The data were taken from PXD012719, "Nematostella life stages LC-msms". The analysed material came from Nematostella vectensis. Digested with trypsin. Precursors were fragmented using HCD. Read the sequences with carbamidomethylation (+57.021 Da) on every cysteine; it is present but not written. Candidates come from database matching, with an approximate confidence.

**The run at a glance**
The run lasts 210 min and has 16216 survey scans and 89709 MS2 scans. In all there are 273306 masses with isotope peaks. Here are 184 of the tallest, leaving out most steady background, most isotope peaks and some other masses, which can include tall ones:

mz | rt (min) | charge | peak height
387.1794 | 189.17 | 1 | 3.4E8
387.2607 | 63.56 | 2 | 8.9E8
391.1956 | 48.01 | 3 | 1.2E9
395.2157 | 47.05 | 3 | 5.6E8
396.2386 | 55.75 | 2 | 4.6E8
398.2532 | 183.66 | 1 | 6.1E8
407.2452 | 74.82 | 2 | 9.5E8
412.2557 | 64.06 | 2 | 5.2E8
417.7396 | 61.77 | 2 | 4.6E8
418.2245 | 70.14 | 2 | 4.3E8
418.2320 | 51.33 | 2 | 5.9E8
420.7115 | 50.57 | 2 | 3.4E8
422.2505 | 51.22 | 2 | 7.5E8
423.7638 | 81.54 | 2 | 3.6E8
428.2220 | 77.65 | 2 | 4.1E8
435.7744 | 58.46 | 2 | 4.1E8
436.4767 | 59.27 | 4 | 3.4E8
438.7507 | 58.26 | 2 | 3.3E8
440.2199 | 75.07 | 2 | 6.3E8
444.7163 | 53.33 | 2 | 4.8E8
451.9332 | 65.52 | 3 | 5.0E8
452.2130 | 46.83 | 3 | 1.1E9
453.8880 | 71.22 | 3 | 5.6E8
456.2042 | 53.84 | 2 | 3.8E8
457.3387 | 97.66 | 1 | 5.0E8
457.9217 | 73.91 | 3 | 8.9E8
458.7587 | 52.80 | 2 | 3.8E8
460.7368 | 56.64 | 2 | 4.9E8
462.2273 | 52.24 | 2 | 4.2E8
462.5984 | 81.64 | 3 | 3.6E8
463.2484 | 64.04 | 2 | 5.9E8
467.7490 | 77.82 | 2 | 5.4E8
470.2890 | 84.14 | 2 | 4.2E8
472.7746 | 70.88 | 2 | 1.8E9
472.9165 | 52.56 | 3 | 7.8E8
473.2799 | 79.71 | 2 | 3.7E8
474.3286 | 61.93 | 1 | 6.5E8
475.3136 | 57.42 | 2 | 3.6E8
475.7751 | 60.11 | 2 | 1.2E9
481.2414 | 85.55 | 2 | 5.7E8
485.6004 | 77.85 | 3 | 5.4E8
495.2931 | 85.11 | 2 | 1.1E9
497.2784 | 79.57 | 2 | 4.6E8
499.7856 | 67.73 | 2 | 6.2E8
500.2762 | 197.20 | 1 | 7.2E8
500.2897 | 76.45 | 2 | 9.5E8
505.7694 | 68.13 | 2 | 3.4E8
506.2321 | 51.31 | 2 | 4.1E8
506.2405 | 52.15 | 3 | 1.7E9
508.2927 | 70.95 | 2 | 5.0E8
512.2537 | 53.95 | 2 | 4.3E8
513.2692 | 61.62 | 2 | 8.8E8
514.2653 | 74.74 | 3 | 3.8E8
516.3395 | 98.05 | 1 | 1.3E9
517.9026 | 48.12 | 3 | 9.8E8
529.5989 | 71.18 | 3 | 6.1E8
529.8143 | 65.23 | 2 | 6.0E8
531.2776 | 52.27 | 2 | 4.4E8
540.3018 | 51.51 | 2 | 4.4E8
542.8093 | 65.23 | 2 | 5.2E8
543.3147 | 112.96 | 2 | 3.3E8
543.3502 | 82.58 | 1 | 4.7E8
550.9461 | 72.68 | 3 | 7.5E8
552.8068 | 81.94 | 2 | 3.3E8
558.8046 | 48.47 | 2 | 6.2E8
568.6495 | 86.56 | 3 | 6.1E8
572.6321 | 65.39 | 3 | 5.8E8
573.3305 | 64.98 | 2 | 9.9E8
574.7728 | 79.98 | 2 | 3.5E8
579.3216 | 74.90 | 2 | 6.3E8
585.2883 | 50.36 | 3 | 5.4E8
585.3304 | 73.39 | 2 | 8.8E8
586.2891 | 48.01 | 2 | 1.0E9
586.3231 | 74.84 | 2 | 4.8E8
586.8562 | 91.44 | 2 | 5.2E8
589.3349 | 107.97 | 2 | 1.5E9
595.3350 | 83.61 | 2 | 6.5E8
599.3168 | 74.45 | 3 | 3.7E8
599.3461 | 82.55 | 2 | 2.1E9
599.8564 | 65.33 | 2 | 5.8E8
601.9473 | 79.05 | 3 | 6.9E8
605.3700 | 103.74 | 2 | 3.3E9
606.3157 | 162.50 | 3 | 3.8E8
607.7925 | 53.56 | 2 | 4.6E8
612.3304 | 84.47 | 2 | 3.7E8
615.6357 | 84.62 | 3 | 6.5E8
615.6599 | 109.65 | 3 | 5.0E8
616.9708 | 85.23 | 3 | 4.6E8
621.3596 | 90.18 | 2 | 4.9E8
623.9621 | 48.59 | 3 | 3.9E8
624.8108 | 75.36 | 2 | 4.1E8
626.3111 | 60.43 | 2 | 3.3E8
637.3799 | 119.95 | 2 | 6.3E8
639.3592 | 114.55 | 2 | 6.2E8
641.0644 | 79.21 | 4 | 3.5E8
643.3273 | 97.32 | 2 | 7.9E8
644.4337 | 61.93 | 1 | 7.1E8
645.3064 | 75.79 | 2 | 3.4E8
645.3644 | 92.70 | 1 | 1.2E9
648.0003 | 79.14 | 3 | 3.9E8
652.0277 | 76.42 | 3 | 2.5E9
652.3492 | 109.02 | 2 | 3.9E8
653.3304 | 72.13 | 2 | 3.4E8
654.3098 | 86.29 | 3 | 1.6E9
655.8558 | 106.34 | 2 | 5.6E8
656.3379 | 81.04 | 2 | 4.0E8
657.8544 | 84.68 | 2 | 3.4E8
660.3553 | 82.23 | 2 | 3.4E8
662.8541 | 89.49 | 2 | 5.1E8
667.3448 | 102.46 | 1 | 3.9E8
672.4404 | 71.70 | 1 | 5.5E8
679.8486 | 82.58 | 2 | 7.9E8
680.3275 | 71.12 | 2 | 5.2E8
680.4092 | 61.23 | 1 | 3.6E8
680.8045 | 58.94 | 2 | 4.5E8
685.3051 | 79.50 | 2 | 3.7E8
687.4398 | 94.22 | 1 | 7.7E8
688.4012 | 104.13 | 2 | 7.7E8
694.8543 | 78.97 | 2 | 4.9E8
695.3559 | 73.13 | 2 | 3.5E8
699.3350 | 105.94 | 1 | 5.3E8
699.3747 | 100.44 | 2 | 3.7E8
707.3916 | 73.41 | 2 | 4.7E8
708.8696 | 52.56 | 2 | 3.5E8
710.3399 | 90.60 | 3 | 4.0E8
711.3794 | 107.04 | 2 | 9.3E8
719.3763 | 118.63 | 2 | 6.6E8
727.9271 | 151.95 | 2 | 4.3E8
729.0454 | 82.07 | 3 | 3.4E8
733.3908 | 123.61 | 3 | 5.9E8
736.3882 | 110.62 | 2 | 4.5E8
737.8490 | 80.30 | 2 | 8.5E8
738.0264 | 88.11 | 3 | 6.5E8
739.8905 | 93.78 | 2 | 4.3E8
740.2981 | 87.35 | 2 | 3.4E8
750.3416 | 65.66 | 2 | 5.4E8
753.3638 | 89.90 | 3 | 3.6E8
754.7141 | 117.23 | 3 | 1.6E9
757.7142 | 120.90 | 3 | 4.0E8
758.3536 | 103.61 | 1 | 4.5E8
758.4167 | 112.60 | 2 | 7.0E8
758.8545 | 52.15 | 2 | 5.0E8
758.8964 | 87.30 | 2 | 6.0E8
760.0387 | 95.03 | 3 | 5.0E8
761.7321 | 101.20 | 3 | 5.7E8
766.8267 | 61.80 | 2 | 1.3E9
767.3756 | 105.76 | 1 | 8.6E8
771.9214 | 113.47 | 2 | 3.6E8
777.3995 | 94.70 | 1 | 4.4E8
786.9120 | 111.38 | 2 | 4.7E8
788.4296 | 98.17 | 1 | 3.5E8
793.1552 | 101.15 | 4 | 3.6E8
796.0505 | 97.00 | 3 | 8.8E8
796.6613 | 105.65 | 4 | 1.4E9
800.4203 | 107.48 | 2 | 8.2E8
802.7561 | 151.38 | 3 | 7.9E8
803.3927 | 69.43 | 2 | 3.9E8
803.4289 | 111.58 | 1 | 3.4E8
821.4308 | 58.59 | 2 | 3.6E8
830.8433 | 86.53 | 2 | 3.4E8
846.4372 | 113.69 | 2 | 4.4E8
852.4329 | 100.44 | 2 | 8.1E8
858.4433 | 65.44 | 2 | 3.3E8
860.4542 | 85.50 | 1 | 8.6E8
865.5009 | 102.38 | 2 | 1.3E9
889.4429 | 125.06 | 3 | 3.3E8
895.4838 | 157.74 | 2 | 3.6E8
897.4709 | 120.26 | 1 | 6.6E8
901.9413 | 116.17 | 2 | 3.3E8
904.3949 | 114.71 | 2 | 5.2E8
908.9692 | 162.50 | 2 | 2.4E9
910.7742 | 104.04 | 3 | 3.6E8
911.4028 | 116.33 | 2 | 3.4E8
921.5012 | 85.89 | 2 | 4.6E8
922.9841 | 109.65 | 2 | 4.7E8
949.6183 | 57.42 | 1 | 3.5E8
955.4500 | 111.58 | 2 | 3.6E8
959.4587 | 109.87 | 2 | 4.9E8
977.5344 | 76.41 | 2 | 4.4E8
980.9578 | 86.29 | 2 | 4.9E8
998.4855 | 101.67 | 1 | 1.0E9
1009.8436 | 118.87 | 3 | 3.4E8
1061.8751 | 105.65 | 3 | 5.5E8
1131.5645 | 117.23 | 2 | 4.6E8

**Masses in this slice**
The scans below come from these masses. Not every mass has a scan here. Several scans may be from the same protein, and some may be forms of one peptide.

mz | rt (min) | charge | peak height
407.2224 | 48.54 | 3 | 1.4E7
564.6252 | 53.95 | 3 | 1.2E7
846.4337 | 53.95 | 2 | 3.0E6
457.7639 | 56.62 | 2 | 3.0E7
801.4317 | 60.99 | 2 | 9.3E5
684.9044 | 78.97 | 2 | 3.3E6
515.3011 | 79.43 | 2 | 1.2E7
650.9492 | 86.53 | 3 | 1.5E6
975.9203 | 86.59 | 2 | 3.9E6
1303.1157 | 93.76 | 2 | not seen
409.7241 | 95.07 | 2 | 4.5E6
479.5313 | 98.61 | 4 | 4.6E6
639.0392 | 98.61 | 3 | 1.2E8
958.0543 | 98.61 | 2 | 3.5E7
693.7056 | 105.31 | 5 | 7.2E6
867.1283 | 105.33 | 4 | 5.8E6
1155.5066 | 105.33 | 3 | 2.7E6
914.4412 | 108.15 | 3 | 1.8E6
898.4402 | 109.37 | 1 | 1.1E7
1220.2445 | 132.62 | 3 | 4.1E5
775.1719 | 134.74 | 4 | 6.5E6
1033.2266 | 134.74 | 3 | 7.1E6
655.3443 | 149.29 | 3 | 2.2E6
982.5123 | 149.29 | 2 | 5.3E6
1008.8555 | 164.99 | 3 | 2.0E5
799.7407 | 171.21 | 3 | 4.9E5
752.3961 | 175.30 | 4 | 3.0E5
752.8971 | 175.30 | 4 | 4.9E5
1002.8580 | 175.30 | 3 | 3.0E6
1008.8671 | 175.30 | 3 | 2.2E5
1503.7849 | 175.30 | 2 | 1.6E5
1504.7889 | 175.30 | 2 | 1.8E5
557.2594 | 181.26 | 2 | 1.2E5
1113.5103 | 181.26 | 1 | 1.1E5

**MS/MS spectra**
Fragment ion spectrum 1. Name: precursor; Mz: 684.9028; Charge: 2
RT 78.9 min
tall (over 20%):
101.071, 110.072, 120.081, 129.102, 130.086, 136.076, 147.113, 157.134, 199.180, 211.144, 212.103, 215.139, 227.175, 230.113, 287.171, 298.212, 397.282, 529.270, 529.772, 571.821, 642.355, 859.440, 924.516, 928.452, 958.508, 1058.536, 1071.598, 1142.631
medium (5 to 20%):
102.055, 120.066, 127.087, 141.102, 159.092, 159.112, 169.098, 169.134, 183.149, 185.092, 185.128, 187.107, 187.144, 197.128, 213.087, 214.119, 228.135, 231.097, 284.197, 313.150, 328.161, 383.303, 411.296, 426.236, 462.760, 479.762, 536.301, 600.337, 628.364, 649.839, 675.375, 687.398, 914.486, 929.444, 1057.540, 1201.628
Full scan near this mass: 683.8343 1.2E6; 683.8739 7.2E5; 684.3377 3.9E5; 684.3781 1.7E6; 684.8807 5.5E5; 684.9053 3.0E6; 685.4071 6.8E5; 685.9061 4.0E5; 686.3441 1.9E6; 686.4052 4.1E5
Rank 1: ILAIVGDRPTWK, high
Source protein: Thioredoxin domain-containing protein 17 (NEMVEDRAFT_v1g165587, A7S2D0)
Peaks accounted for:
147.113,y1
687.398,y5
859.440,y7
958.508,y8
479.762,y8 2+
1071.598,y9
536.301,y9 2+
1142.631,y10
571.821,y10 2+
628.364,y11 2+
227.175,b2
298.212,b3
411.296,b4
129.102,y1-H2O
130.086,y1-NH3
199.180,a2
383.303,a4
284.197,internal AIV
397.282,internal LAIV
159.092,imm. W

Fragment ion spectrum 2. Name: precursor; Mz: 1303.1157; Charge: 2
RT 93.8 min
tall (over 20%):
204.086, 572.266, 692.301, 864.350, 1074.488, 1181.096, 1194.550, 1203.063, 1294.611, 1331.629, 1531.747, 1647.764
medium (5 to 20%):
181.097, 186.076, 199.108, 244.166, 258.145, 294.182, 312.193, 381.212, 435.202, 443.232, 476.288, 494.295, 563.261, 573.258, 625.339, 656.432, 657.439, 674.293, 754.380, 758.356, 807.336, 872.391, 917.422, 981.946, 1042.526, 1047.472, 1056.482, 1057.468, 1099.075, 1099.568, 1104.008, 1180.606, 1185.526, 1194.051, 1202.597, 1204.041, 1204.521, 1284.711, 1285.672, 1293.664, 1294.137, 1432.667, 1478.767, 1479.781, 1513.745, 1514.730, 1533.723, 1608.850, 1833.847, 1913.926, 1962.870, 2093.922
Rank 1: SIPTLMEWNTTKEPLGDEQCQK, high
Source protein: Thioredoxin domain-containing protein 17 (NEMVEDRAFT_v1g165587, A7S2D0)
Peaks accounted for:
435.202,y3
563.261,y4
692.301,y5
807.336,y6
864.350,y7
1074.488,y9
1331.629,y11
1432.667,y12
1533.723,y13
1647.764,y14
1833.847,y15
917.422,y15 2+
1962.870,y16
981.946,y16 2+
2093.922,y17
1047.472,y17 2+
1104.008,y18 2+
1203.063,y20 2+
1531.747,b13
1913.926,b17
258.145,y2-NH3
674.293,y5-H2O
1056.482,y9-H2O
1057.468,y9-NH3
1185.526,y10-H2O
758.356,y13-H2O 2+
1194.051,y20-H2O 2+
1194.550,y20-NH3 2+
381.212,b4-H2O
494.295,b5-H2O
625.339,b6-H2O
754.380,b7-H2O
1513.745,b13-H2O
1514.730,b13-NH3
1294.611,precursor-NH3 2+
181.097,internal PT-H2O
199.108,internal PT
294.182,internal IPT-H2O
312.193,internal IPT
443.232,internal PTLM

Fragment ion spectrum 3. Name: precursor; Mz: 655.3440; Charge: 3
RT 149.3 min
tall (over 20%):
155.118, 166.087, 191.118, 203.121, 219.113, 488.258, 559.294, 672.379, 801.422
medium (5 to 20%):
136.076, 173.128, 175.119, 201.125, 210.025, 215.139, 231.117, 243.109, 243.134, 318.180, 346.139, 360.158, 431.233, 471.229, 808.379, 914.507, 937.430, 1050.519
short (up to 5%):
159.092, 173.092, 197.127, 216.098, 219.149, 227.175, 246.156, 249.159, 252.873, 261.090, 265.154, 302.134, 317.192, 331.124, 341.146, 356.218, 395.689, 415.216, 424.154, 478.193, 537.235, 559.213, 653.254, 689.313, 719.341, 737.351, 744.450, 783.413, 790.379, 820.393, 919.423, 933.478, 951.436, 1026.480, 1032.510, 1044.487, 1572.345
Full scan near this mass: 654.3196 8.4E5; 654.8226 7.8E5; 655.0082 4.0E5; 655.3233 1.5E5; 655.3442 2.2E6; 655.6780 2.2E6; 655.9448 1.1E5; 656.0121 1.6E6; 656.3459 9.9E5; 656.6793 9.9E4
Rank 1: VMEYLTAEILELAGNAAR, high
Source protein: Macro domain-containing protein (NEMVEDRAFT_v1g201589, A7RST0)
Peaks accounted for:
175.119,y1
246.156,y2
317.192,y3
431.233,y4
488.258,y5
559.294,y6
672.379,y7
801.422,y8
914.507,y9
231.117,b2
360.158,b3
737.351,b6
937.430,b8
1050.519,b9
471.229,y5-NH3
783.413,y8-H2O
719.341,b6-H2O
790.379,b7-H2O
919.423,b8-H2O
1032.510,b9-H2O
203.121,a2
173.092,internal TA
197.127,internal LT-H2O
215.139,internal LT
227.175,internal IL
243.109,internal AGN
243.134,internal EI
261.090,internal ME
302.134,internal TAE
356.218,internal EIL
415.216,internal LTAE
424.154,internal MEY
537.235,internal MEYL
136.076,imm. Y

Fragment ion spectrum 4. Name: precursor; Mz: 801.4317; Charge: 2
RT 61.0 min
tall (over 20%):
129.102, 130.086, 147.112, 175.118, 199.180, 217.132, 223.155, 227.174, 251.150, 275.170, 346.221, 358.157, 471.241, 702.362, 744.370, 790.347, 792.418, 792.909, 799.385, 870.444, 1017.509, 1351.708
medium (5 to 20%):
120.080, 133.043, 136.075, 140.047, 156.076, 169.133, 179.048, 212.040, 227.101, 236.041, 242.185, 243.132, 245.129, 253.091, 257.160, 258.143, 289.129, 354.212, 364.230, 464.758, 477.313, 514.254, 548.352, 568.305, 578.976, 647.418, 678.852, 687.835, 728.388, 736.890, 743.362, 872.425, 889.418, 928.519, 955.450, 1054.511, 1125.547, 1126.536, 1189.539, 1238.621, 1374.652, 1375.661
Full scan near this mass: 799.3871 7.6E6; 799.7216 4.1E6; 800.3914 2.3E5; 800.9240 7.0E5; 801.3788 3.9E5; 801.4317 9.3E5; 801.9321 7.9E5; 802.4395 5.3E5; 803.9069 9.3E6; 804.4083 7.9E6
Rank 1: HILLAVANDEELHK, fairly high
Source protein: Macro domain-containing protein (NEMVEDRAFT_v1g201589, A7RST0)
Peaks accounted for:
147.112,y1
955.450,y8
1054.511,y9
1125.547,y10
1238.621,y11
1351.708,y12
251.150,b2
364.230,b3
477.313,b4
548.352,b5
647.418,b6
728.388,b13 2+
129.102,y1-H2O
130.086,y1-NH3
346.221,b3-H2O
223.155,a2
792.418,precursor-H2O 2+
792.909,precursor-NH3 2+

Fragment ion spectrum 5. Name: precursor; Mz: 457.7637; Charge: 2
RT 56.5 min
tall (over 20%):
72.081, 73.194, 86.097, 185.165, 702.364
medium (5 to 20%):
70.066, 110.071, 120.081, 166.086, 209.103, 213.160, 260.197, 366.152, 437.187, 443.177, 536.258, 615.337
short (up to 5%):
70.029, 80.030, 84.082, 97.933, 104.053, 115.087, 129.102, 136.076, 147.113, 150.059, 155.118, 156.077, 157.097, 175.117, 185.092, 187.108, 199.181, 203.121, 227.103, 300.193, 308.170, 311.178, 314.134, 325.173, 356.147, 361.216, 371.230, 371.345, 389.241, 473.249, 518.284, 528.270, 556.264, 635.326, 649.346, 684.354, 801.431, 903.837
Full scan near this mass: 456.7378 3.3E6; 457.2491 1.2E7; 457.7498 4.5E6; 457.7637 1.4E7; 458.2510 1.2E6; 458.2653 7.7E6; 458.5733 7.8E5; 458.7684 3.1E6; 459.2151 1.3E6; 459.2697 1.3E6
Rank 1: LVSPEELK, high
Source protein: Macro domain-containing protein (NEMVEDRAFT_v1g201589, A7RST0)
Peaks accounted for:
147.113,y1
260.197,y2
389.241,y3
518.284,y4
615.337,y5
308.170,y5 2+
702.364,y6
801.431,y7
213.160,b2
300.193,b3
129.102,y1-H2O
371.230,y3-H2O
684.354,y6-H2O
185.165,a2
157.097,internal SP-CO
185.092,internal SP
187.108,internal VS
227.103,internal PE
314.134,internal SPE
356.147,internal PEE
443.177,internal SPEE
70.066,imm. P
72.081,imm. V
84.082,imm. K-NH3
86.097,imm. L/I

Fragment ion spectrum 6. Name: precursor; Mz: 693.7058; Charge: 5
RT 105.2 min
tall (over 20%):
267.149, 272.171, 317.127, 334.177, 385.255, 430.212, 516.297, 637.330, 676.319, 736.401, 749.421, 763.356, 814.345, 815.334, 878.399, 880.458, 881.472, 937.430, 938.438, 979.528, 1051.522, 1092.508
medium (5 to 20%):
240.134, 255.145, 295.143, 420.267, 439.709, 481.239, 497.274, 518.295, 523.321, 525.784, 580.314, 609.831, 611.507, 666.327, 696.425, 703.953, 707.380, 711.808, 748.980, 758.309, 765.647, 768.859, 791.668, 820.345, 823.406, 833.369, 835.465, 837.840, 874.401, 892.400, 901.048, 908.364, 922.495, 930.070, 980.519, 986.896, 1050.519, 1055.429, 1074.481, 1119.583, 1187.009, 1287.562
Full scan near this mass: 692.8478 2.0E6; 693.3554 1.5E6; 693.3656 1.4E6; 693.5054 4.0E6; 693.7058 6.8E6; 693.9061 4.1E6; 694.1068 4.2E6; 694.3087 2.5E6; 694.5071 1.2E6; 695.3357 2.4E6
Rank 1: FFDNYCHFYIHESPDHYVSLESCMLPR at M+1, fairly high
Source protein: Tudor domain-containing protein (NEMVEDRAFT_v1g248415, A7T0X8)
Peaks accounted for:
272.171,y2
385.255,y3
516.297,y4
676.319,y5
763.356,y6
892.400,y7
1092.508,y9
295.143,b2
986.896,b15 2+
1055.429,b16 2+
703.953,b16 3+
758.309,b17 3+
820.345,b19 3+
901.048,b21 3+
930.070,b22 3+
255.145,y2-NH3
874.401,y7-H2O
267.149,a2

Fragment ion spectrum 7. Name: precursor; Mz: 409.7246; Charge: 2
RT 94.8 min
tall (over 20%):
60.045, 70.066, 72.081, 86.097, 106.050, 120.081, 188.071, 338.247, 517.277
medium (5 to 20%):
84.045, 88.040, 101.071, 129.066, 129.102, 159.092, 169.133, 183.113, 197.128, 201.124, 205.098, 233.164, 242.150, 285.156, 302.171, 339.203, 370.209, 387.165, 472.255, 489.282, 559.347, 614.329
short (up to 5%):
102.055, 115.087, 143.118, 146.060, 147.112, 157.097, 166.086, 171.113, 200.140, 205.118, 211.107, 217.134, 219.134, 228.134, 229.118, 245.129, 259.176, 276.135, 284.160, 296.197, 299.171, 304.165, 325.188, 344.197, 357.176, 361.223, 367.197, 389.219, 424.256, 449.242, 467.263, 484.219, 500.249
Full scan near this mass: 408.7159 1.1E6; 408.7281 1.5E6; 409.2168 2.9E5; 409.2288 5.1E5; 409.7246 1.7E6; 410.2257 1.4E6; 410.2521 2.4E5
Rank 1: AGLQFPVS, high
Source protein: Macro domain-containing protein (NEMVEDRAFT_v1g201589, A7RST0)
Peaks accounted for:
106.050,y1
205.118,y2
302.171,y3
449.242,y4
129.066,b2
242.150,b3
370.209,b4
517.277,b5
614.329,b6
88.040,y1-H2O
284.160,y3-H2O
500.249,b5-NH3
101.071,a2
489.282,a5
143.118,internal GL-CO
169.133,internal PV-CO
171.113,internal GL
197.128,internal PV
217.134,internal FP-CO
245.129,internal FP
276.135,internal QF
299.171,internal GLQ
344.197,internal FPV
389.219,internal LQF
472.255,internal QFPV
60.045,imm. S
70.066,imm. P
72.081,imm. V
84.045,imm. Q-NH3
86.097,imm. L/I
120.081,imm. F

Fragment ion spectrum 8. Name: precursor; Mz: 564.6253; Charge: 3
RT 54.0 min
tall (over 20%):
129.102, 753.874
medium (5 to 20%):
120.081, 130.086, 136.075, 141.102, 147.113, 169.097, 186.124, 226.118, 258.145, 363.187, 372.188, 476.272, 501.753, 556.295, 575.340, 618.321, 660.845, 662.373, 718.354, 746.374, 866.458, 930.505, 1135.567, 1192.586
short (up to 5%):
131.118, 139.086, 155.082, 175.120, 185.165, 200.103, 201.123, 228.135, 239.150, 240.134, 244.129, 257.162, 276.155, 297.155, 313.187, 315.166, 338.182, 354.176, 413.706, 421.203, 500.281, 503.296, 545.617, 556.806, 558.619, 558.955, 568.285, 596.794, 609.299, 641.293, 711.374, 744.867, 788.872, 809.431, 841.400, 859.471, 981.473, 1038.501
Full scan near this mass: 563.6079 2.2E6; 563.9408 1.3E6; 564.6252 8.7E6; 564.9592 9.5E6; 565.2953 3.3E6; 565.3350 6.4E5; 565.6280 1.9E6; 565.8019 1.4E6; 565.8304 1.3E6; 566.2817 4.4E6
Rank 1: GKADKGPGDGFSVLSEK, high
Source protein: Macro domain-containing protein (NEMVEDRAFT_v1g201589, A7RST0)
Peaks accounted for:
147.113,y1
276.155,y2
363.187,y3
476.272,y4
575.340,y5
662.373,y6
809.431,y7
866.458,y8
1038.501,y10
1135.567,y11
568.285,y11 2+
1192.586,y12
596.794,y12 2+
660.845,y13 2+
718.354,y14 2+
753.874,y15 2+
545.617,y16 3+
186.124,b2
257.162,b3
372.188,b4
500.281,b5
711.374,b8
413.706,b9 2+
129.102,y1-H2O
130.086,y1-NH3
258.145,y2-H2O
744.867,y15-H2O 2+
169.097,b2-NH3
239.150,b3-H2O
240.134,b3-NH3
120.081,b3-H2O 2+
354.176,b4-H2O
558.619,precursor-H2O 3+
558.955,precursor-NH3 3+
155.082,internal GP
201.123,internal LS
244.129,internal DK
315.166,internal KAD

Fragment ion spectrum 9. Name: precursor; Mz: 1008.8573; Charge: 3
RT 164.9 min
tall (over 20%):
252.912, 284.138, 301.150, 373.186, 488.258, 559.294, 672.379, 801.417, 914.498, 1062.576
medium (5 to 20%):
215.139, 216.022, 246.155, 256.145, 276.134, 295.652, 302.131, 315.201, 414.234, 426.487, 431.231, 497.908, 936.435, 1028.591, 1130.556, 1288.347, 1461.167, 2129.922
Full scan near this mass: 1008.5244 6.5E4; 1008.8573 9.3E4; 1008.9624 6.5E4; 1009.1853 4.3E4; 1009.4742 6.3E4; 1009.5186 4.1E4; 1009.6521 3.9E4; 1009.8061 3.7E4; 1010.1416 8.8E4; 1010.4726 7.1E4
Rank 1: ISAAAPVYQAAVM(+15.99)EYLTAEILELAGNAAR at M+2, medium; alternatively ISAAAP(+15.99)VYQAAVMEYLTAEILELAGNAAR at M+2, very low
Source protein: Macro domain-containing protein (NEMVEDRAFT_v1g201589, A7RST0)
Peaks accounted for under the best match:
246.155,y2
431.231,y4
488.258,y5
559.294,y6
672.379,y7
801.417,y8
914.498,y9
414.234,b5
301.150,internal SAAA
302.131,internal TAE

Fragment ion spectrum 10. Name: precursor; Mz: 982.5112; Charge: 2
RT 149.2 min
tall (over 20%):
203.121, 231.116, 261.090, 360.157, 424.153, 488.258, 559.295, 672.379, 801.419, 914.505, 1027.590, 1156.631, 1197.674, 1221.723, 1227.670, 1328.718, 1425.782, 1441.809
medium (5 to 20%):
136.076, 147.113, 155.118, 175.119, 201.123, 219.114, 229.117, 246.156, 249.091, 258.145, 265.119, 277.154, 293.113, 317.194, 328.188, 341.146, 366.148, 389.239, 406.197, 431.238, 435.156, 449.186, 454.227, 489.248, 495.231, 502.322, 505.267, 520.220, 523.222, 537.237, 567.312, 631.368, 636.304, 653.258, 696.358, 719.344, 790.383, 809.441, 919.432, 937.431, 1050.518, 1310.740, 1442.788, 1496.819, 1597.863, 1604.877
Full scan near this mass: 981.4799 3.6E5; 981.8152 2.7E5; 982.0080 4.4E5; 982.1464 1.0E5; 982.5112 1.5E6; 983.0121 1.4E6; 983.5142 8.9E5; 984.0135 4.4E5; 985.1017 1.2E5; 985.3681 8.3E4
Same neutral mass as scan 3, at another charge and at about the same time. Recurring here: that scan's y2, y3, y4, y5, y6, y7, y8 and y9.
Rank 1: VMEYLTAEILELAGNAAR, high
Source protein: Macro domain-containing protein (NEMVEDRAFT_v1g201589, A7RST0)
Peaks accounted for:
175.119,y1
246.156,y2
317.194,y3
431.238,y4
488.258,y5
559.295,y6
672.379,y7
801.419,y8
914.505,y9
1027.590,y10
1156.631,y11
1227.670,y12
1328.718,y13
1441.809,y14
1604.877,y15
231.116,b2
360.157,b3
523.222,b4
636.304,b5
937.431,b8
1050.518,b9
719.344,b6-H2O
790.383,b7-H2O
919.432,b8-H2O
203.121,a2
495.231,a4
261.090,internal ME
265.119,internal EY-CO
277.154,internal YL
293.113,internal EY
406.197,internal EYL
424.153,internal MEY
537.237,internal MEYL
136.076,imm. Y

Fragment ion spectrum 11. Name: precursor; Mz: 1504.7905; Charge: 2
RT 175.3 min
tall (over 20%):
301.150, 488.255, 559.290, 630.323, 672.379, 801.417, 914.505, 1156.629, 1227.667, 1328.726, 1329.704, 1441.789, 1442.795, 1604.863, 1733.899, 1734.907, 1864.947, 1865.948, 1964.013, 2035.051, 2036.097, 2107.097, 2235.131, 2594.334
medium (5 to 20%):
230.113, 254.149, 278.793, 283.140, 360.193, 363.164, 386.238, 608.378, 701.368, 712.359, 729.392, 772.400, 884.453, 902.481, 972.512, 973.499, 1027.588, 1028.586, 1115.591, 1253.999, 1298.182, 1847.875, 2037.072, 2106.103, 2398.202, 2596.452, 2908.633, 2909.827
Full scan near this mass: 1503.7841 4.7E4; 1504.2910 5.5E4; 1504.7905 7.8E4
Rank 1: ISAAAPVYQ(+0.98)AAVMEYLTAEILELAGNAAR at M+1, medium; alternatively ISAAAPVYQAAVMEYLTAEILELAGNAAR at M+2, very low
Source protein: Macro domain-containing protein (NEMVEDRAFT_v1g201589, A7RST0)
Peaks accounted for under the best match:
488.255,y5
559.290,y6
672.379,y7
801.417,y8
914.505,y9
1027.588,y10
1156.629,y11
1227.667,y12
1328.726,y13
1441.789,y14
1604.863,y15
1733.899,y16
1864.947,y17
1964.013,y18
2035.051,y19
2106.103,y20
2235.131,y21
2398.202,y22
2594.334,y24
973.499,b10
254.149,b3-H2O
884.453,b9-H2O
230.113,internal SAA
301.150,internal SAAA
360.193,internal PVY
1028.586,y10 iso1
1442.795,y14 iso1
1734.907,y16 iso1
1865.948,y17 iso1
2107.097,y20 iso1

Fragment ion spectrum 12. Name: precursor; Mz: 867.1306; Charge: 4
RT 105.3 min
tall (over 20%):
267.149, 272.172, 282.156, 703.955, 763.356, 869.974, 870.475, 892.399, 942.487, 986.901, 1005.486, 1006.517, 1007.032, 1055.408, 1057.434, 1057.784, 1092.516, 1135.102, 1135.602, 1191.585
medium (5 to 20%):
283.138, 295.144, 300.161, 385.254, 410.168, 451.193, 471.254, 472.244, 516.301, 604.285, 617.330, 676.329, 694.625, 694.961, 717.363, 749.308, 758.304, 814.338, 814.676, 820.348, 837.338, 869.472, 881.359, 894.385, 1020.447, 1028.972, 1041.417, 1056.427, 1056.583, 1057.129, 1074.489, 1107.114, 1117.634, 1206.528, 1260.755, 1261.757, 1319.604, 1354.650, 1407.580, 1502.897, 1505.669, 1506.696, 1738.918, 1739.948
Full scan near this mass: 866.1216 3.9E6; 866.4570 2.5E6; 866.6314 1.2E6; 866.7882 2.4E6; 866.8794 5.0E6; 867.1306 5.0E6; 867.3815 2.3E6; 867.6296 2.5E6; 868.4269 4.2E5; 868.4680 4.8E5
Rank 1: FFDNYCHFYIHESPDHYVSLESCMLPR at M+2, high
Source protein: Tudor domain-containing protein (NEMVEDRAFT_v1g248415, A7T0X8)
Peaks accounted for:
272.172,y2
385.254,y3
516.301,y4
676.329,y5
763.356,y6
892.399,y7
1005.486,y8
1092.516,y9
1191.585,y10
1354.650,y11
1028.972,y17 2+
1057.129,y25 3+
295.144,b2
410.168,b3
1407.580,b10
837.338,b12 2+
986.901,b15 2+
703.955,b16 3+
758.304,b17 3+
820.348,b19 3+
1074.489,y9-H2O
1020.447,y17-NH3 2+
267.149,a2
451.193,internal HESP

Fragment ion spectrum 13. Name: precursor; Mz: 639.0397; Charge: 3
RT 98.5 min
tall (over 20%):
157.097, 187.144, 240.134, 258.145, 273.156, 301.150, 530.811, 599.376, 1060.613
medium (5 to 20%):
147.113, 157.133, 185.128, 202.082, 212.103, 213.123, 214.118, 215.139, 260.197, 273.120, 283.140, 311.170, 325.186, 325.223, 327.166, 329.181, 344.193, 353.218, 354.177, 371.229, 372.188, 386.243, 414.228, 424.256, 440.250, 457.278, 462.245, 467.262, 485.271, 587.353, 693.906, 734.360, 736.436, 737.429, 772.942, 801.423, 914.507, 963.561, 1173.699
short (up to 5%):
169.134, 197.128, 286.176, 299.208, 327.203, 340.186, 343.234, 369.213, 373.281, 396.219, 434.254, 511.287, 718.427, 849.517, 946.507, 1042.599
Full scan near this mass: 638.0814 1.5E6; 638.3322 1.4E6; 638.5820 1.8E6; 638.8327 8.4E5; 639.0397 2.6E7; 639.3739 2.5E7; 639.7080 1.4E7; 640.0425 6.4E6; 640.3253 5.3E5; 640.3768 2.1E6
Rank 1: GVTIASGGVLPNIHPELLK, high
Source protein: Macro domain-containing protein (NEMVEDRAFT_v1g201589, A7RST0)
Peaks accounted for:
147.113,y1
260.197,y2
373.281,y3
187.144,y3 2+
599.376,y5
736.436,y6
849.517,y7
963.561,y8
1060.613,y9
530.811,y9 2+
1173.699,y10
587.353,y10 2+
693.906,y13 2+
737.429,y14 2+
772.942,y15 2+
157.097,b2
258.145,b3
371.229,b4
718.427,y6-H2O
1042.599,y9-H2O
240.134,b3-H2O
353.218,b4-H2O
424.256,b5-H2O
511.287,b6-H2O
343.234,a4
157.133,internal IA-CO
185.128,internal IA
197.128,internal TI-H2O
202.082,internal SGG
212.103,internal PN
214.118,internal GGV
215.139,internal TI
273.120,internal ASGG
286.176,internal TIA
301.150,internal SGGV
325.186,internal LPN
327.203,internal GGVL
329.181,internal IASG
340.186,internal PEL
462.245,internal PNIH

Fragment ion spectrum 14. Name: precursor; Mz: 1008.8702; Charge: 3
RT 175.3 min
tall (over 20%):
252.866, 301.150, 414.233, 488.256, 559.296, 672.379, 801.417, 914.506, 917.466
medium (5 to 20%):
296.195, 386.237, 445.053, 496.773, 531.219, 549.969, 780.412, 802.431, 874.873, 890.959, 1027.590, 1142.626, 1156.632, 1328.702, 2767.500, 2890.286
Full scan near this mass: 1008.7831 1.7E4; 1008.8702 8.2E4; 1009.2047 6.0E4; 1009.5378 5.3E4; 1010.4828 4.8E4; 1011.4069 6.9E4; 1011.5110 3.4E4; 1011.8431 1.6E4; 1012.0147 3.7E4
Rank 1: ISAAAPVYQAAVM(+15.99)EYLTAEILELAGNAAR at M+2, medium; alternatively ISAAAP(+15.99)VYQAAVMEYLTAEILELAGNAAR at M+2, very low
Source protein: Macro domain-containing protein (NEMVEDRAFT_v1g201589, A7RST0)
Peaks accounted for under the best match:
488.256,y5
559.296,y6
672.379,y7
801.417,y8
914.506,y9
1027.590,y10
1156.632,y11
1328.702,y13
414.233,b5
1142.626,b12
386.237,a5
301.150,internal SAAA

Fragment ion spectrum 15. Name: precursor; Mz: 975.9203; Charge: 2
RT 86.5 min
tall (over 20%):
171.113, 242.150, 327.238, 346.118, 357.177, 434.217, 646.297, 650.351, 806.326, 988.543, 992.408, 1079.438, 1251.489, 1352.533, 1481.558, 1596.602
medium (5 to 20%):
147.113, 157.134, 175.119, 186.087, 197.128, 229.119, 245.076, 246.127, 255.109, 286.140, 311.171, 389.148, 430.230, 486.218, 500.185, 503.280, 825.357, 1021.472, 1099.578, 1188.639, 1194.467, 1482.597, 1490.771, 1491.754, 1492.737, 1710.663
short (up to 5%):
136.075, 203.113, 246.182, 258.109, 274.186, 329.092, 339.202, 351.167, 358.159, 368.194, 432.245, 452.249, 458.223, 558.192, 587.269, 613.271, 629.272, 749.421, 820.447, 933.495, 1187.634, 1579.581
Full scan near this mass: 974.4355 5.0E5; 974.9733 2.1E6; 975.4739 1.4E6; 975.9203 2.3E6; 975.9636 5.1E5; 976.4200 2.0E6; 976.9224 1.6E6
Rank 1: IGAIDETGDSWCPDCVR, high
Source protein: Thioredoxin domain-containing protein 17 (NEMVEDRAFT_v1g165587, A7S2D0)
Peaks accounted for:
175.119,y1
274.186,y2
434.217,y3
646.297,y5
806.326,y6
992.408,y7
1079.438,y8
1194.467,y9
1251.489,y10
1352.533,y11
1596.602,y13
171.113,b2
242.150,b3
629.272,y5-NH3
1579.581,y13-NH3
452.249,b5-H2O
229.119,internal ID
245.076,internal DE
357.177,internal GAID
358.159,internal IDE
389.148,internal DSW

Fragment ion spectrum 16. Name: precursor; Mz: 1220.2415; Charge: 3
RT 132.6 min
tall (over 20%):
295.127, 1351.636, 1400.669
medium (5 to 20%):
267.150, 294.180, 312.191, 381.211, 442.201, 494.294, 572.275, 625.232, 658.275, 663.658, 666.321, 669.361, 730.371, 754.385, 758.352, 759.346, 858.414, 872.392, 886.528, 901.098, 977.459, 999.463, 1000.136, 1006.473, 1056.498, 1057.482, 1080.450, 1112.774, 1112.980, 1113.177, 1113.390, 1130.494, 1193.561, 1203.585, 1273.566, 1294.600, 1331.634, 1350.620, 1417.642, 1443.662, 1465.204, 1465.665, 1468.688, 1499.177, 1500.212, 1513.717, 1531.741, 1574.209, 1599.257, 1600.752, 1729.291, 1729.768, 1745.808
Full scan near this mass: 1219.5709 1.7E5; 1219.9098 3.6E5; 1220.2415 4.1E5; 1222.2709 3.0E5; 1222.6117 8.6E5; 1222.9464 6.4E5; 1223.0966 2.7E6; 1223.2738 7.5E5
Rank 1: SIPTLMEWNTTKEPLGDEQ(+0.98)CQKAELVESFFE at M+1, low; alternatively SIPTLMEWNTTKEPLGDEQCQ(+0.98)KAELVESFFE at M+1, very low; alternatively SIPTLMEWN(+0.98)TTKEPLGDEQCQKAELVESFFE at M+1, very low
Source protein: Thioredoxin domain-containing protein 17 (NEMVEDRAFT_v1g165587, A7S2D0)
Peaks accounted for under the best match:
295.127,y2
442.201,y3
658.275,y5
999.463,y8
1350.620,y23 2+
1443.662,y24 2+
1729.291,y29 2+
1531.741,b13
1294.600,b22 2+
1468.688,y12-H2O
1499.177,y25-H2O 2+
381.211,b4-H2O
494.294,b5-H2O
754.385,b7-H2O
1513.717,b13-H2O
294.180,internal IPT-H2O
312.191,internal IPT
572.275,internal PTLME
758.352,internal PTLMEW

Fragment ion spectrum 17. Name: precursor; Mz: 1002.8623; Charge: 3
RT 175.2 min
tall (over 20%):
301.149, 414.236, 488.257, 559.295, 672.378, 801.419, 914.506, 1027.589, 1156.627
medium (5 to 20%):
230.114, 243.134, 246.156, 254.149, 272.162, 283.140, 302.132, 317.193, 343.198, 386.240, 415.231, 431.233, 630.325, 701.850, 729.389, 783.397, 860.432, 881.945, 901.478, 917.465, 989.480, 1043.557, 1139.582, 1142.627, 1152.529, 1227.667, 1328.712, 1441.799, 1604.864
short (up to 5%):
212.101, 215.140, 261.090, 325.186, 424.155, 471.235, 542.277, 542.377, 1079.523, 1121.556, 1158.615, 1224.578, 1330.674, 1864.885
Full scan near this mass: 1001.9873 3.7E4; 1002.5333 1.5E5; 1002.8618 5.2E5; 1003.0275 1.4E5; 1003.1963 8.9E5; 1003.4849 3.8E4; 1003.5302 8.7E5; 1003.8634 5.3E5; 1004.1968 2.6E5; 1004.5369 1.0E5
Against scan 3, this peptide measures about 1042.55 Da heavier. Shared peaks include that scan's y2, y3, y4, y5, y6, y7, y8 and y9.
Rank 1: ISAAAPVYQAAVMEYLTAEILELAGNAAR, high
Source protein: Macro domain-containing protein (NEMVEDRAFT_v1g201589, A7RST0)
Peaks accounted for:
246.156,y2
317.193,y3
431.233,y4
488.257,y5
559.295,y6
672.378,y7
801.419,y8
914.506,y9
1027.589,y10
1156.627,y11
1227.667,y12
1328.712,y13
1441.799,y14
1604.864,y15
272.162,b3
343.198,b4
414.236,b5
901.478,b9
1043.557,b11
1142.627,b12
471.235,y5-NH3
254.149,b3-H2O
325.186,b4-H2O
386.240,a5
212.101,internal SAA-H2O
215.140,internal LT
230.114,internal SAA
243.134,internal EI
261.090,internal ME
301.149,internal SAAA
302.132,internal TAE
424.155,internal MEY
630.325,internal PVYQAA

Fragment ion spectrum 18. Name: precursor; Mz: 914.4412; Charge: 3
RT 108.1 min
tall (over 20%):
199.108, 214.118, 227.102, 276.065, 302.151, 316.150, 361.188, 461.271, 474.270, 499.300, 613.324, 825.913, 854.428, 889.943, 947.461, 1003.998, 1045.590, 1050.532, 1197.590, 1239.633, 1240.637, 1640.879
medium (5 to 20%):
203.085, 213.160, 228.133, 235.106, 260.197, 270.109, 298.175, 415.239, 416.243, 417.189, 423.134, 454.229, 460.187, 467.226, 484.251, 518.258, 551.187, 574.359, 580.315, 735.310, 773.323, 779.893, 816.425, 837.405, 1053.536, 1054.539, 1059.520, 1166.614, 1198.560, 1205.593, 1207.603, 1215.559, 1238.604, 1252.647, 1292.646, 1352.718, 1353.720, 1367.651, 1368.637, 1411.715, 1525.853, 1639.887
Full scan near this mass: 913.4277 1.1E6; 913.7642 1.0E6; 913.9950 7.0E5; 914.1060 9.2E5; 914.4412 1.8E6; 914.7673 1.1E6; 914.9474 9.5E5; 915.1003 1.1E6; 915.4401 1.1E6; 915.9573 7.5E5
Rank 1: AICDFQLDAGPLDQFPHSTEPNLR, fairly high
Source protein: Ribosome assembly factor mrt4 (NEMVEDRAFT_v1g176292, A7T1P1)
Peaks accounted for:
499.300,y4
816.425,y7
1050.532,y9
1197.590,y10
825.913,y14 2+
854.428,y15 2+
889.943,y16 2+
947.461,y17 2+
1003.998,y18 2+
460.187,b4
735.310,b6
1059.520,y19-NH3 2+
423.134,internal CDF
454.229,internal PLDQ
551.187,internal CDFQ

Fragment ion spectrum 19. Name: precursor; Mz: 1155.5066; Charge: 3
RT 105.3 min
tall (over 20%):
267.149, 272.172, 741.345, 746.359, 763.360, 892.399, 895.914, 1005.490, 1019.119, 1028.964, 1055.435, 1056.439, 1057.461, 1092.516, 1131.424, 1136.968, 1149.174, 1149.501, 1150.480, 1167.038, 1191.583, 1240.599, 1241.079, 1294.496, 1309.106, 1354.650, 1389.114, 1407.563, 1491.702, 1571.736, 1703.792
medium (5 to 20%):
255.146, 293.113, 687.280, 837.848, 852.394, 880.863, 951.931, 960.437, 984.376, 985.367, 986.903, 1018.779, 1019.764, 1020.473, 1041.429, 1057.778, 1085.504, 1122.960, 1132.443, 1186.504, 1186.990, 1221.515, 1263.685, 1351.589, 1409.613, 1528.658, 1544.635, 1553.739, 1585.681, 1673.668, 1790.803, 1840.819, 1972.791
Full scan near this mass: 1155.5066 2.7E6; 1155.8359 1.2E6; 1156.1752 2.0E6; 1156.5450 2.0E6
Rank 1: FFDNYCHFYIHESPDHYVSLESCMLPR at M+1, high
Source protein: Tudor domain-containing protein (NEMVEDRAFT_v1g248415, A7T0X8)
Peaks accounted for:
272.172,y2
763.360,y6
892.399,y7
1005.490,y8
1092.516,y9
1191.583,y10
1354.650,y11
1491.702,y12
746.359,y12 2+
1703.792,y14
852.394,y14 2+
1790.803,y15
895.914,y15 2+
960.437,y16 2+
1028.964,y17 2+
1085.504,y18 2+
1167.038,y19 2+
1309.106,y21 2+
1389.114,y22 2+
1018.779,y24 3+
687.280,b5
984.376,b7
1131.424,b8
1294.496,b9
1407.563,b10
1544.635,b11
1673.668,b12
880.863,b13 2+
1972.791,b15
986.903,b15 2+
1055.435,b16 2+
1136.968,b17 2+
1186.504,b18 2+
255.146,y2-NH3
951.931,y16-NH3 2+
1221.515,b19-NH3 2+
267.149,a2
1149.174,precursor-H2O 3+
1149.501,precursor-NH3 3+
1019.119,y24 3+ iso1

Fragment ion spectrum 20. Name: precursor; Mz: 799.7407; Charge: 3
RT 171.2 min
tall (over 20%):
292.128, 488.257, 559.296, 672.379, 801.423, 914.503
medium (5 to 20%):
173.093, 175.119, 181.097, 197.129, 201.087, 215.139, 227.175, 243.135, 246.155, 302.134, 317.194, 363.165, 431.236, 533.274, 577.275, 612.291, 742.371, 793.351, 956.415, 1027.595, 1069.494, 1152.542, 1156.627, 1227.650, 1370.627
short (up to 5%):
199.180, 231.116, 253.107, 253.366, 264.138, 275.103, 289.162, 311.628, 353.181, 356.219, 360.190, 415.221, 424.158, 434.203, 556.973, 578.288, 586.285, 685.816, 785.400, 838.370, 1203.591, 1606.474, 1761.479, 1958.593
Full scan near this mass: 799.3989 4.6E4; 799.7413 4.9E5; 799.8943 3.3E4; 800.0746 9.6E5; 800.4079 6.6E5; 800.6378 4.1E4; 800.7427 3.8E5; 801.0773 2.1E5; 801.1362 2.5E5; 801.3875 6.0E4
Compared with scan 3, this peptide measures about 433.19 Da heavier. Shared peaks include scan 3's y2, y3, y4, y5, y6, y7, y8 and y9. Shifted by that mass: that scan's b3 to 793.351 (b7 here), b8 to 1370.627 (b12 here).
Rank 1: YQAAVMEYLTAEILELAGNAAR, high
Source protein: Macro domain-containing protein (NEMVEDRAFT_v1g201589, A7RST0)
Peaks accounted for:
175.119,y1
246.155,y2
317.194,y3
431.236,y4
488.257,y5
559.296,y6
672.379,y7
801.423,y8
914.503,y9
1027.595,y10
1156.627,y11
292.128,b2
363.165,b3
434.203,b4
533.274,b5
793.351,b7
956.415,b8
1069.494,b9
1370.627,b12
275.103,b2-NH3
1152.542,b10-H2O
264.138,a2
173.093,internal TA
197.129,internal LT-H2O
199.180,internal IL-CO
201.087,internal AE
215.139,internal LT
227.175,internal IL
231.116,internal VM
243.135,internal EI
302.134,internal TAE
356.219,internal EIL
415.221,internal LTAE

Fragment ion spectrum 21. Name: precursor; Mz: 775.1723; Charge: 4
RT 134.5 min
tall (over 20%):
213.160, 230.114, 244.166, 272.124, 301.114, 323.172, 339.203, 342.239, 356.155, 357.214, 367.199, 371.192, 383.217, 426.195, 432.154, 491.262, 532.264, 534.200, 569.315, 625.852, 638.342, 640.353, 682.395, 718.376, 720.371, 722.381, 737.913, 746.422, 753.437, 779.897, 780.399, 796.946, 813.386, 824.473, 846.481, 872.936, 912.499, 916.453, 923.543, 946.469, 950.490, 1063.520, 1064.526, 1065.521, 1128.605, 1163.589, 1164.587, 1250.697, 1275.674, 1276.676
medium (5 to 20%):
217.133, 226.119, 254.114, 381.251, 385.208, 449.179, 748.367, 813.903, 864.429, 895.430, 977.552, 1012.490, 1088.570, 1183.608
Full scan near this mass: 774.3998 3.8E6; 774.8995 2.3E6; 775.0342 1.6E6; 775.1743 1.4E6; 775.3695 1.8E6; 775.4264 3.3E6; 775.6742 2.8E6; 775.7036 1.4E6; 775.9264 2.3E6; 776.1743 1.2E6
Rank 1: IVPAPGPAPEAQFMVTQIGGNVVALASVAHR, high
Source protein: Tudor domain-containing protein (NEMVEDRAFT_v1g248415, A7T0X8)
Peaks accounted for:
383.217,y3
569.315,y5
640.353,y6
753.437,y7
824.473,y8
923.543,y9
1250.697,y13
625.852,y13 2+
682.395,y14 2+
746.422,y15 2+
796.946,y16 2+
846.481,y17 2+
213.160,b2
381.251,b4
1128.605,b12
1275.674,b13
737.913,y15-NH3 2+
226.119,internal APG
323.172,internal PAPG
426.195,internal PEAQ
491.262,internal PAPGPA
1276.676,b13 iso1
Another precursor seems to contribute: EAAIVDMVLETMPK, charge 2, m/z 773.90; its peaks: y2 244.166, b3 272.124, b4 385.208, y6 718.376, y9 1063.520

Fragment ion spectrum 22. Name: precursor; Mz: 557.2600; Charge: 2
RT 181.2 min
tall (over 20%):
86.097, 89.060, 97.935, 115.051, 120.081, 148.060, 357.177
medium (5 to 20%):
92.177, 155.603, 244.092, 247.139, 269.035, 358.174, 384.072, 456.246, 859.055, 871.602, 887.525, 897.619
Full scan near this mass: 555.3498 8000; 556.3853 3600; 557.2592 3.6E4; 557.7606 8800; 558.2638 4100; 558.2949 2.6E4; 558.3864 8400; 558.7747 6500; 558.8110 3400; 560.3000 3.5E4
Rank 1: (+43.01)-AELVESFFE, fairly high
Source protein: Thioredoxin domain-containing protein 17 (NEMVEDRAFT_v1g165587, A7S2D0)
Peaks accounted for:
148.060,y1
115.051,b1
244.092,b2
357.177,b3
456.246,b4
86.097,imm. L/I
120.081,imm. F

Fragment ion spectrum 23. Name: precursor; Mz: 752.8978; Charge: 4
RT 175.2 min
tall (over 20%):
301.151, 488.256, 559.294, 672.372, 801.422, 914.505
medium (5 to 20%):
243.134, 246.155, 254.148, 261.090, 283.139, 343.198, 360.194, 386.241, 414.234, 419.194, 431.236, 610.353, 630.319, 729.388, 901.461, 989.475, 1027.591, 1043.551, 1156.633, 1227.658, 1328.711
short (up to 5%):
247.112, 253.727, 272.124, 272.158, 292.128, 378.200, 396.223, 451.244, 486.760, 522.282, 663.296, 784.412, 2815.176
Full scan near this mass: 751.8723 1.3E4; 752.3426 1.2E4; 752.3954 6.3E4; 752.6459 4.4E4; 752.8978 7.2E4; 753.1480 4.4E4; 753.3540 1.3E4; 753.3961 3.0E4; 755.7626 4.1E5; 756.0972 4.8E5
Rank 1: ISAAAPVYQAAVMEYLTAEILELAGNAAR at M+2, high
Source protein: Macro domain-containing protein (NEMVEDRAFT_v1g201589, A7RST0)
Peaks accounted for:
246.155,y2
431.236,y4
488.256,y5
559.294,y6
672.372,y7
801.422,y8
914.505,y9
1027.591,y10
1156.633,y11
1227.658,y12
1328.711,y13
272.158,b3
343.198,b4
414.234,b5
610.353,b7
1043.551,b11
254.148,b3-H2O
396.223,b5-H2O
386.241,a5
243.134,internal EI
261.090,internal ME
292.128,internal YQ
301.151,internal SAAA
360.194,internal PVY
378.200,internal YLT
630.319,internal PVYQAA

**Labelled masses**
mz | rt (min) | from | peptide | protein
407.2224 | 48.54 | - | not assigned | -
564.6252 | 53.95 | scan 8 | GKADKGPGDGFSVLSEK | Macro domain-containing protein (A7RST0)
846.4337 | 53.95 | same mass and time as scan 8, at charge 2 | GKADKGPGDGFSVLSEK | Macro domain-containing protein (A7RST0)
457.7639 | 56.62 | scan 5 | LVSPEELK | Macro domain-containing protein (A7RST0)
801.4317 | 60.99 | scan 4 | HILLAVANDEELHK | Macro domain-containing protein (A7RST0)
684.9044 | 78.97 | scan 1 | ILAIVGDRPTWK | Thioredoxin domain-containing protein 17 (A7S2D0)
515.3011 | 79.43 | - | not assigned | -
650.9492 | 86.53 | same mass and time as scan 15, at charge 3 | IGAIDETGDSWCPDCVR | Thioredoxin domain-containing protein 17 (A7S2D0)
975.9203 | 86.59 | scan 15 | IGAIDETGDSWCPDCVR | Thioredoxin domain-containing protein 17 (A7S2D0)
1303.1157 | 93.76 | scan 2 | SIPTLMEWNTTKEPLGDEQCQK | Thioredoxin domain-containing protein 17 (A7S2D0)
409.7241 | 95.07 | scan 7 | AGLQFPVS | Macro domain-containing protein (A7RST0)
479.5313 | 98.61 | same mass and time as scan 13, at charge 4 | GVTIASGGVLPNIHPELLK | Macro domain-containing protein (A7RST0)
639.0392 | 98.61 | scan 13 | GVTIASGGVLPNIHPELLK | Macro domain-containing protein (A7RST0)
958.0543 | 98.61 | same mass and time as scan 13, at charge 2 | GVTIASGGVLPNIHPELLK | Macro domain-containing protein (A7RST0)
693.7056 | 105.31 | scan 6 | FFDNYCHFYIHESPDHYVSLESCMLPR at M+1 | Tudor domain-containing protein (A7T0X8)
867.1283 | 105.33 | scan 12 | FFDNYCHFYIHESPDHYVSLESCMLPR at M+2 | Tudor domain-containing protein (A7T0X8)
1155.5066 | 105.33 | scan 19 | FFDNYCHFYIHESPDHYVSLESCMLPR at M+1 | Tudor domain-containing protein (A7T0X8)
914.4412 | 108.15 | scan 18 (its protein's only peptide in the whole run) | AICDFQLDAGPLDQFPHSTEPNLR | Ribosome assembly factor mrt4 (A7T1P1) (rests on one peptide)
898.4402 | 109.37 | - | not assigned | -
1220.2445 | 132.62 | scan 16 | SIPTLMEWNTTKEPLGDEQ(+0.98)CQKAELVESFFE at M+1 (uncertain) | Thioredoxin domain-containing protein 17 (A7S2D0)
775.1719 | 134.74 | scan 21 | IVPAPGPAPEAQFMVTQIGGNVVALASVAHR | Tudor domain-containing protein (A7T0X8)
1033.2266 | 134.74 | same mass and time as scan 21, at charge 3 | IVPAPGPAPEAQFMVTQIGGNVVALASVAHR | Tudor domain-containing protein (A7T0X8)
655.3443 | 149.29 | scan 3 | VMEYLTAEILELAGNAAR | Macro domain-containing protein (A7RST0)
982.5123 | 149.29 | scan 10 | VMEYLTAEILELAGNAAR | Macro domain-containing protein (A7RST0)
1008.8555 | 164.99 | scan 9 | ISAAAPVYQAAVM(+15.99)EYLTAEILELAGNAAR at M+2 (site uncertain) | Macro domain-containing protein (A7RST0)
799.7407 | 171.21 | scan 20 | YQAAVMEYLTAEILELAGNAAR | Macro domain-containing protein (A7RST0)
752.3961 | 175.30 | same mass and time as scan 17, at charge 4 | ISAAAPVYQAAVMEYLTAEILELAGNAAR | Macro domain-containing protein (A7RST0)
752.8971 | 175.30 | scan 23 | ISAAAPVYQAAVMEYLTAEILELAGNAAR at M+2 | Macro domain-containing protein (A7RST0)
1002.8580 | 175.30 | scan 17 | ISAAAPVYQAAVMEYLTAEILELAGNAAR | Macro domain-containing protein (A7RST0)
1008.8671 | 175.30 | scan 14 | ISAAAPVYQAAVM(+15.99)EYLTAEILELAGNAAR at M+2 (site uncertain) | Macro domain-containing protein (A7RST0)
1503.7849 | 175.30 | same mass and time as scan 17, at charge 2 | ISAAAPVYQAAVMEYLTAEILELAGNAAR | Macro domain-containing protein (A7RST0)
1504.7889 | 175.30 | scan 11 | ISAAAPVYQ(+0.98)AAVMEYLTAEILELAGNAAR at M+1 (uncertain) | Macro domain-containing protein (A7RST0)
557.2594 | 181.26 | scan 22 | (+43.01)-AELVESFFE | Thioredoxin domain-containing protein 17 (A7S2D0)
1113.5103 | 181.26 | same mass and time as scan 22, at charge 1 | (+43.01)-AELVESFFE | Thioredoxin domain-containing protein 17 (A7S2D0)

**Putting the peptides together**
- Scans 1, 2, 15, 16 and 22: 5 peptides of Thioredoxin domain-containing protein 17 (NEMVEDRAFT_v1g165587, A7S2D0). These scans cover residues 33-49, 71-82 and 98-128 of its 128 residues.
- Scans 3, 4, 5, 7, 8, 9, 10, 11, 13, 14, 17, 20 and 23: 8 peptides of Macro domain-containing protein (NEMVEDRAFT_v1g201589, A7RST0). These scans cover residues 21-28, 43-71, 82-95, 99-117, 124-131 and 154-170 of its 351 residues.
- Scans 6, 12, 19 and 21: 2 peptides of Tudor domain-containing protein (NEMVEDRAFT_v1g248415, A7T0X8). These scans cover residues 521-551 and 566-592 of its 747 residues.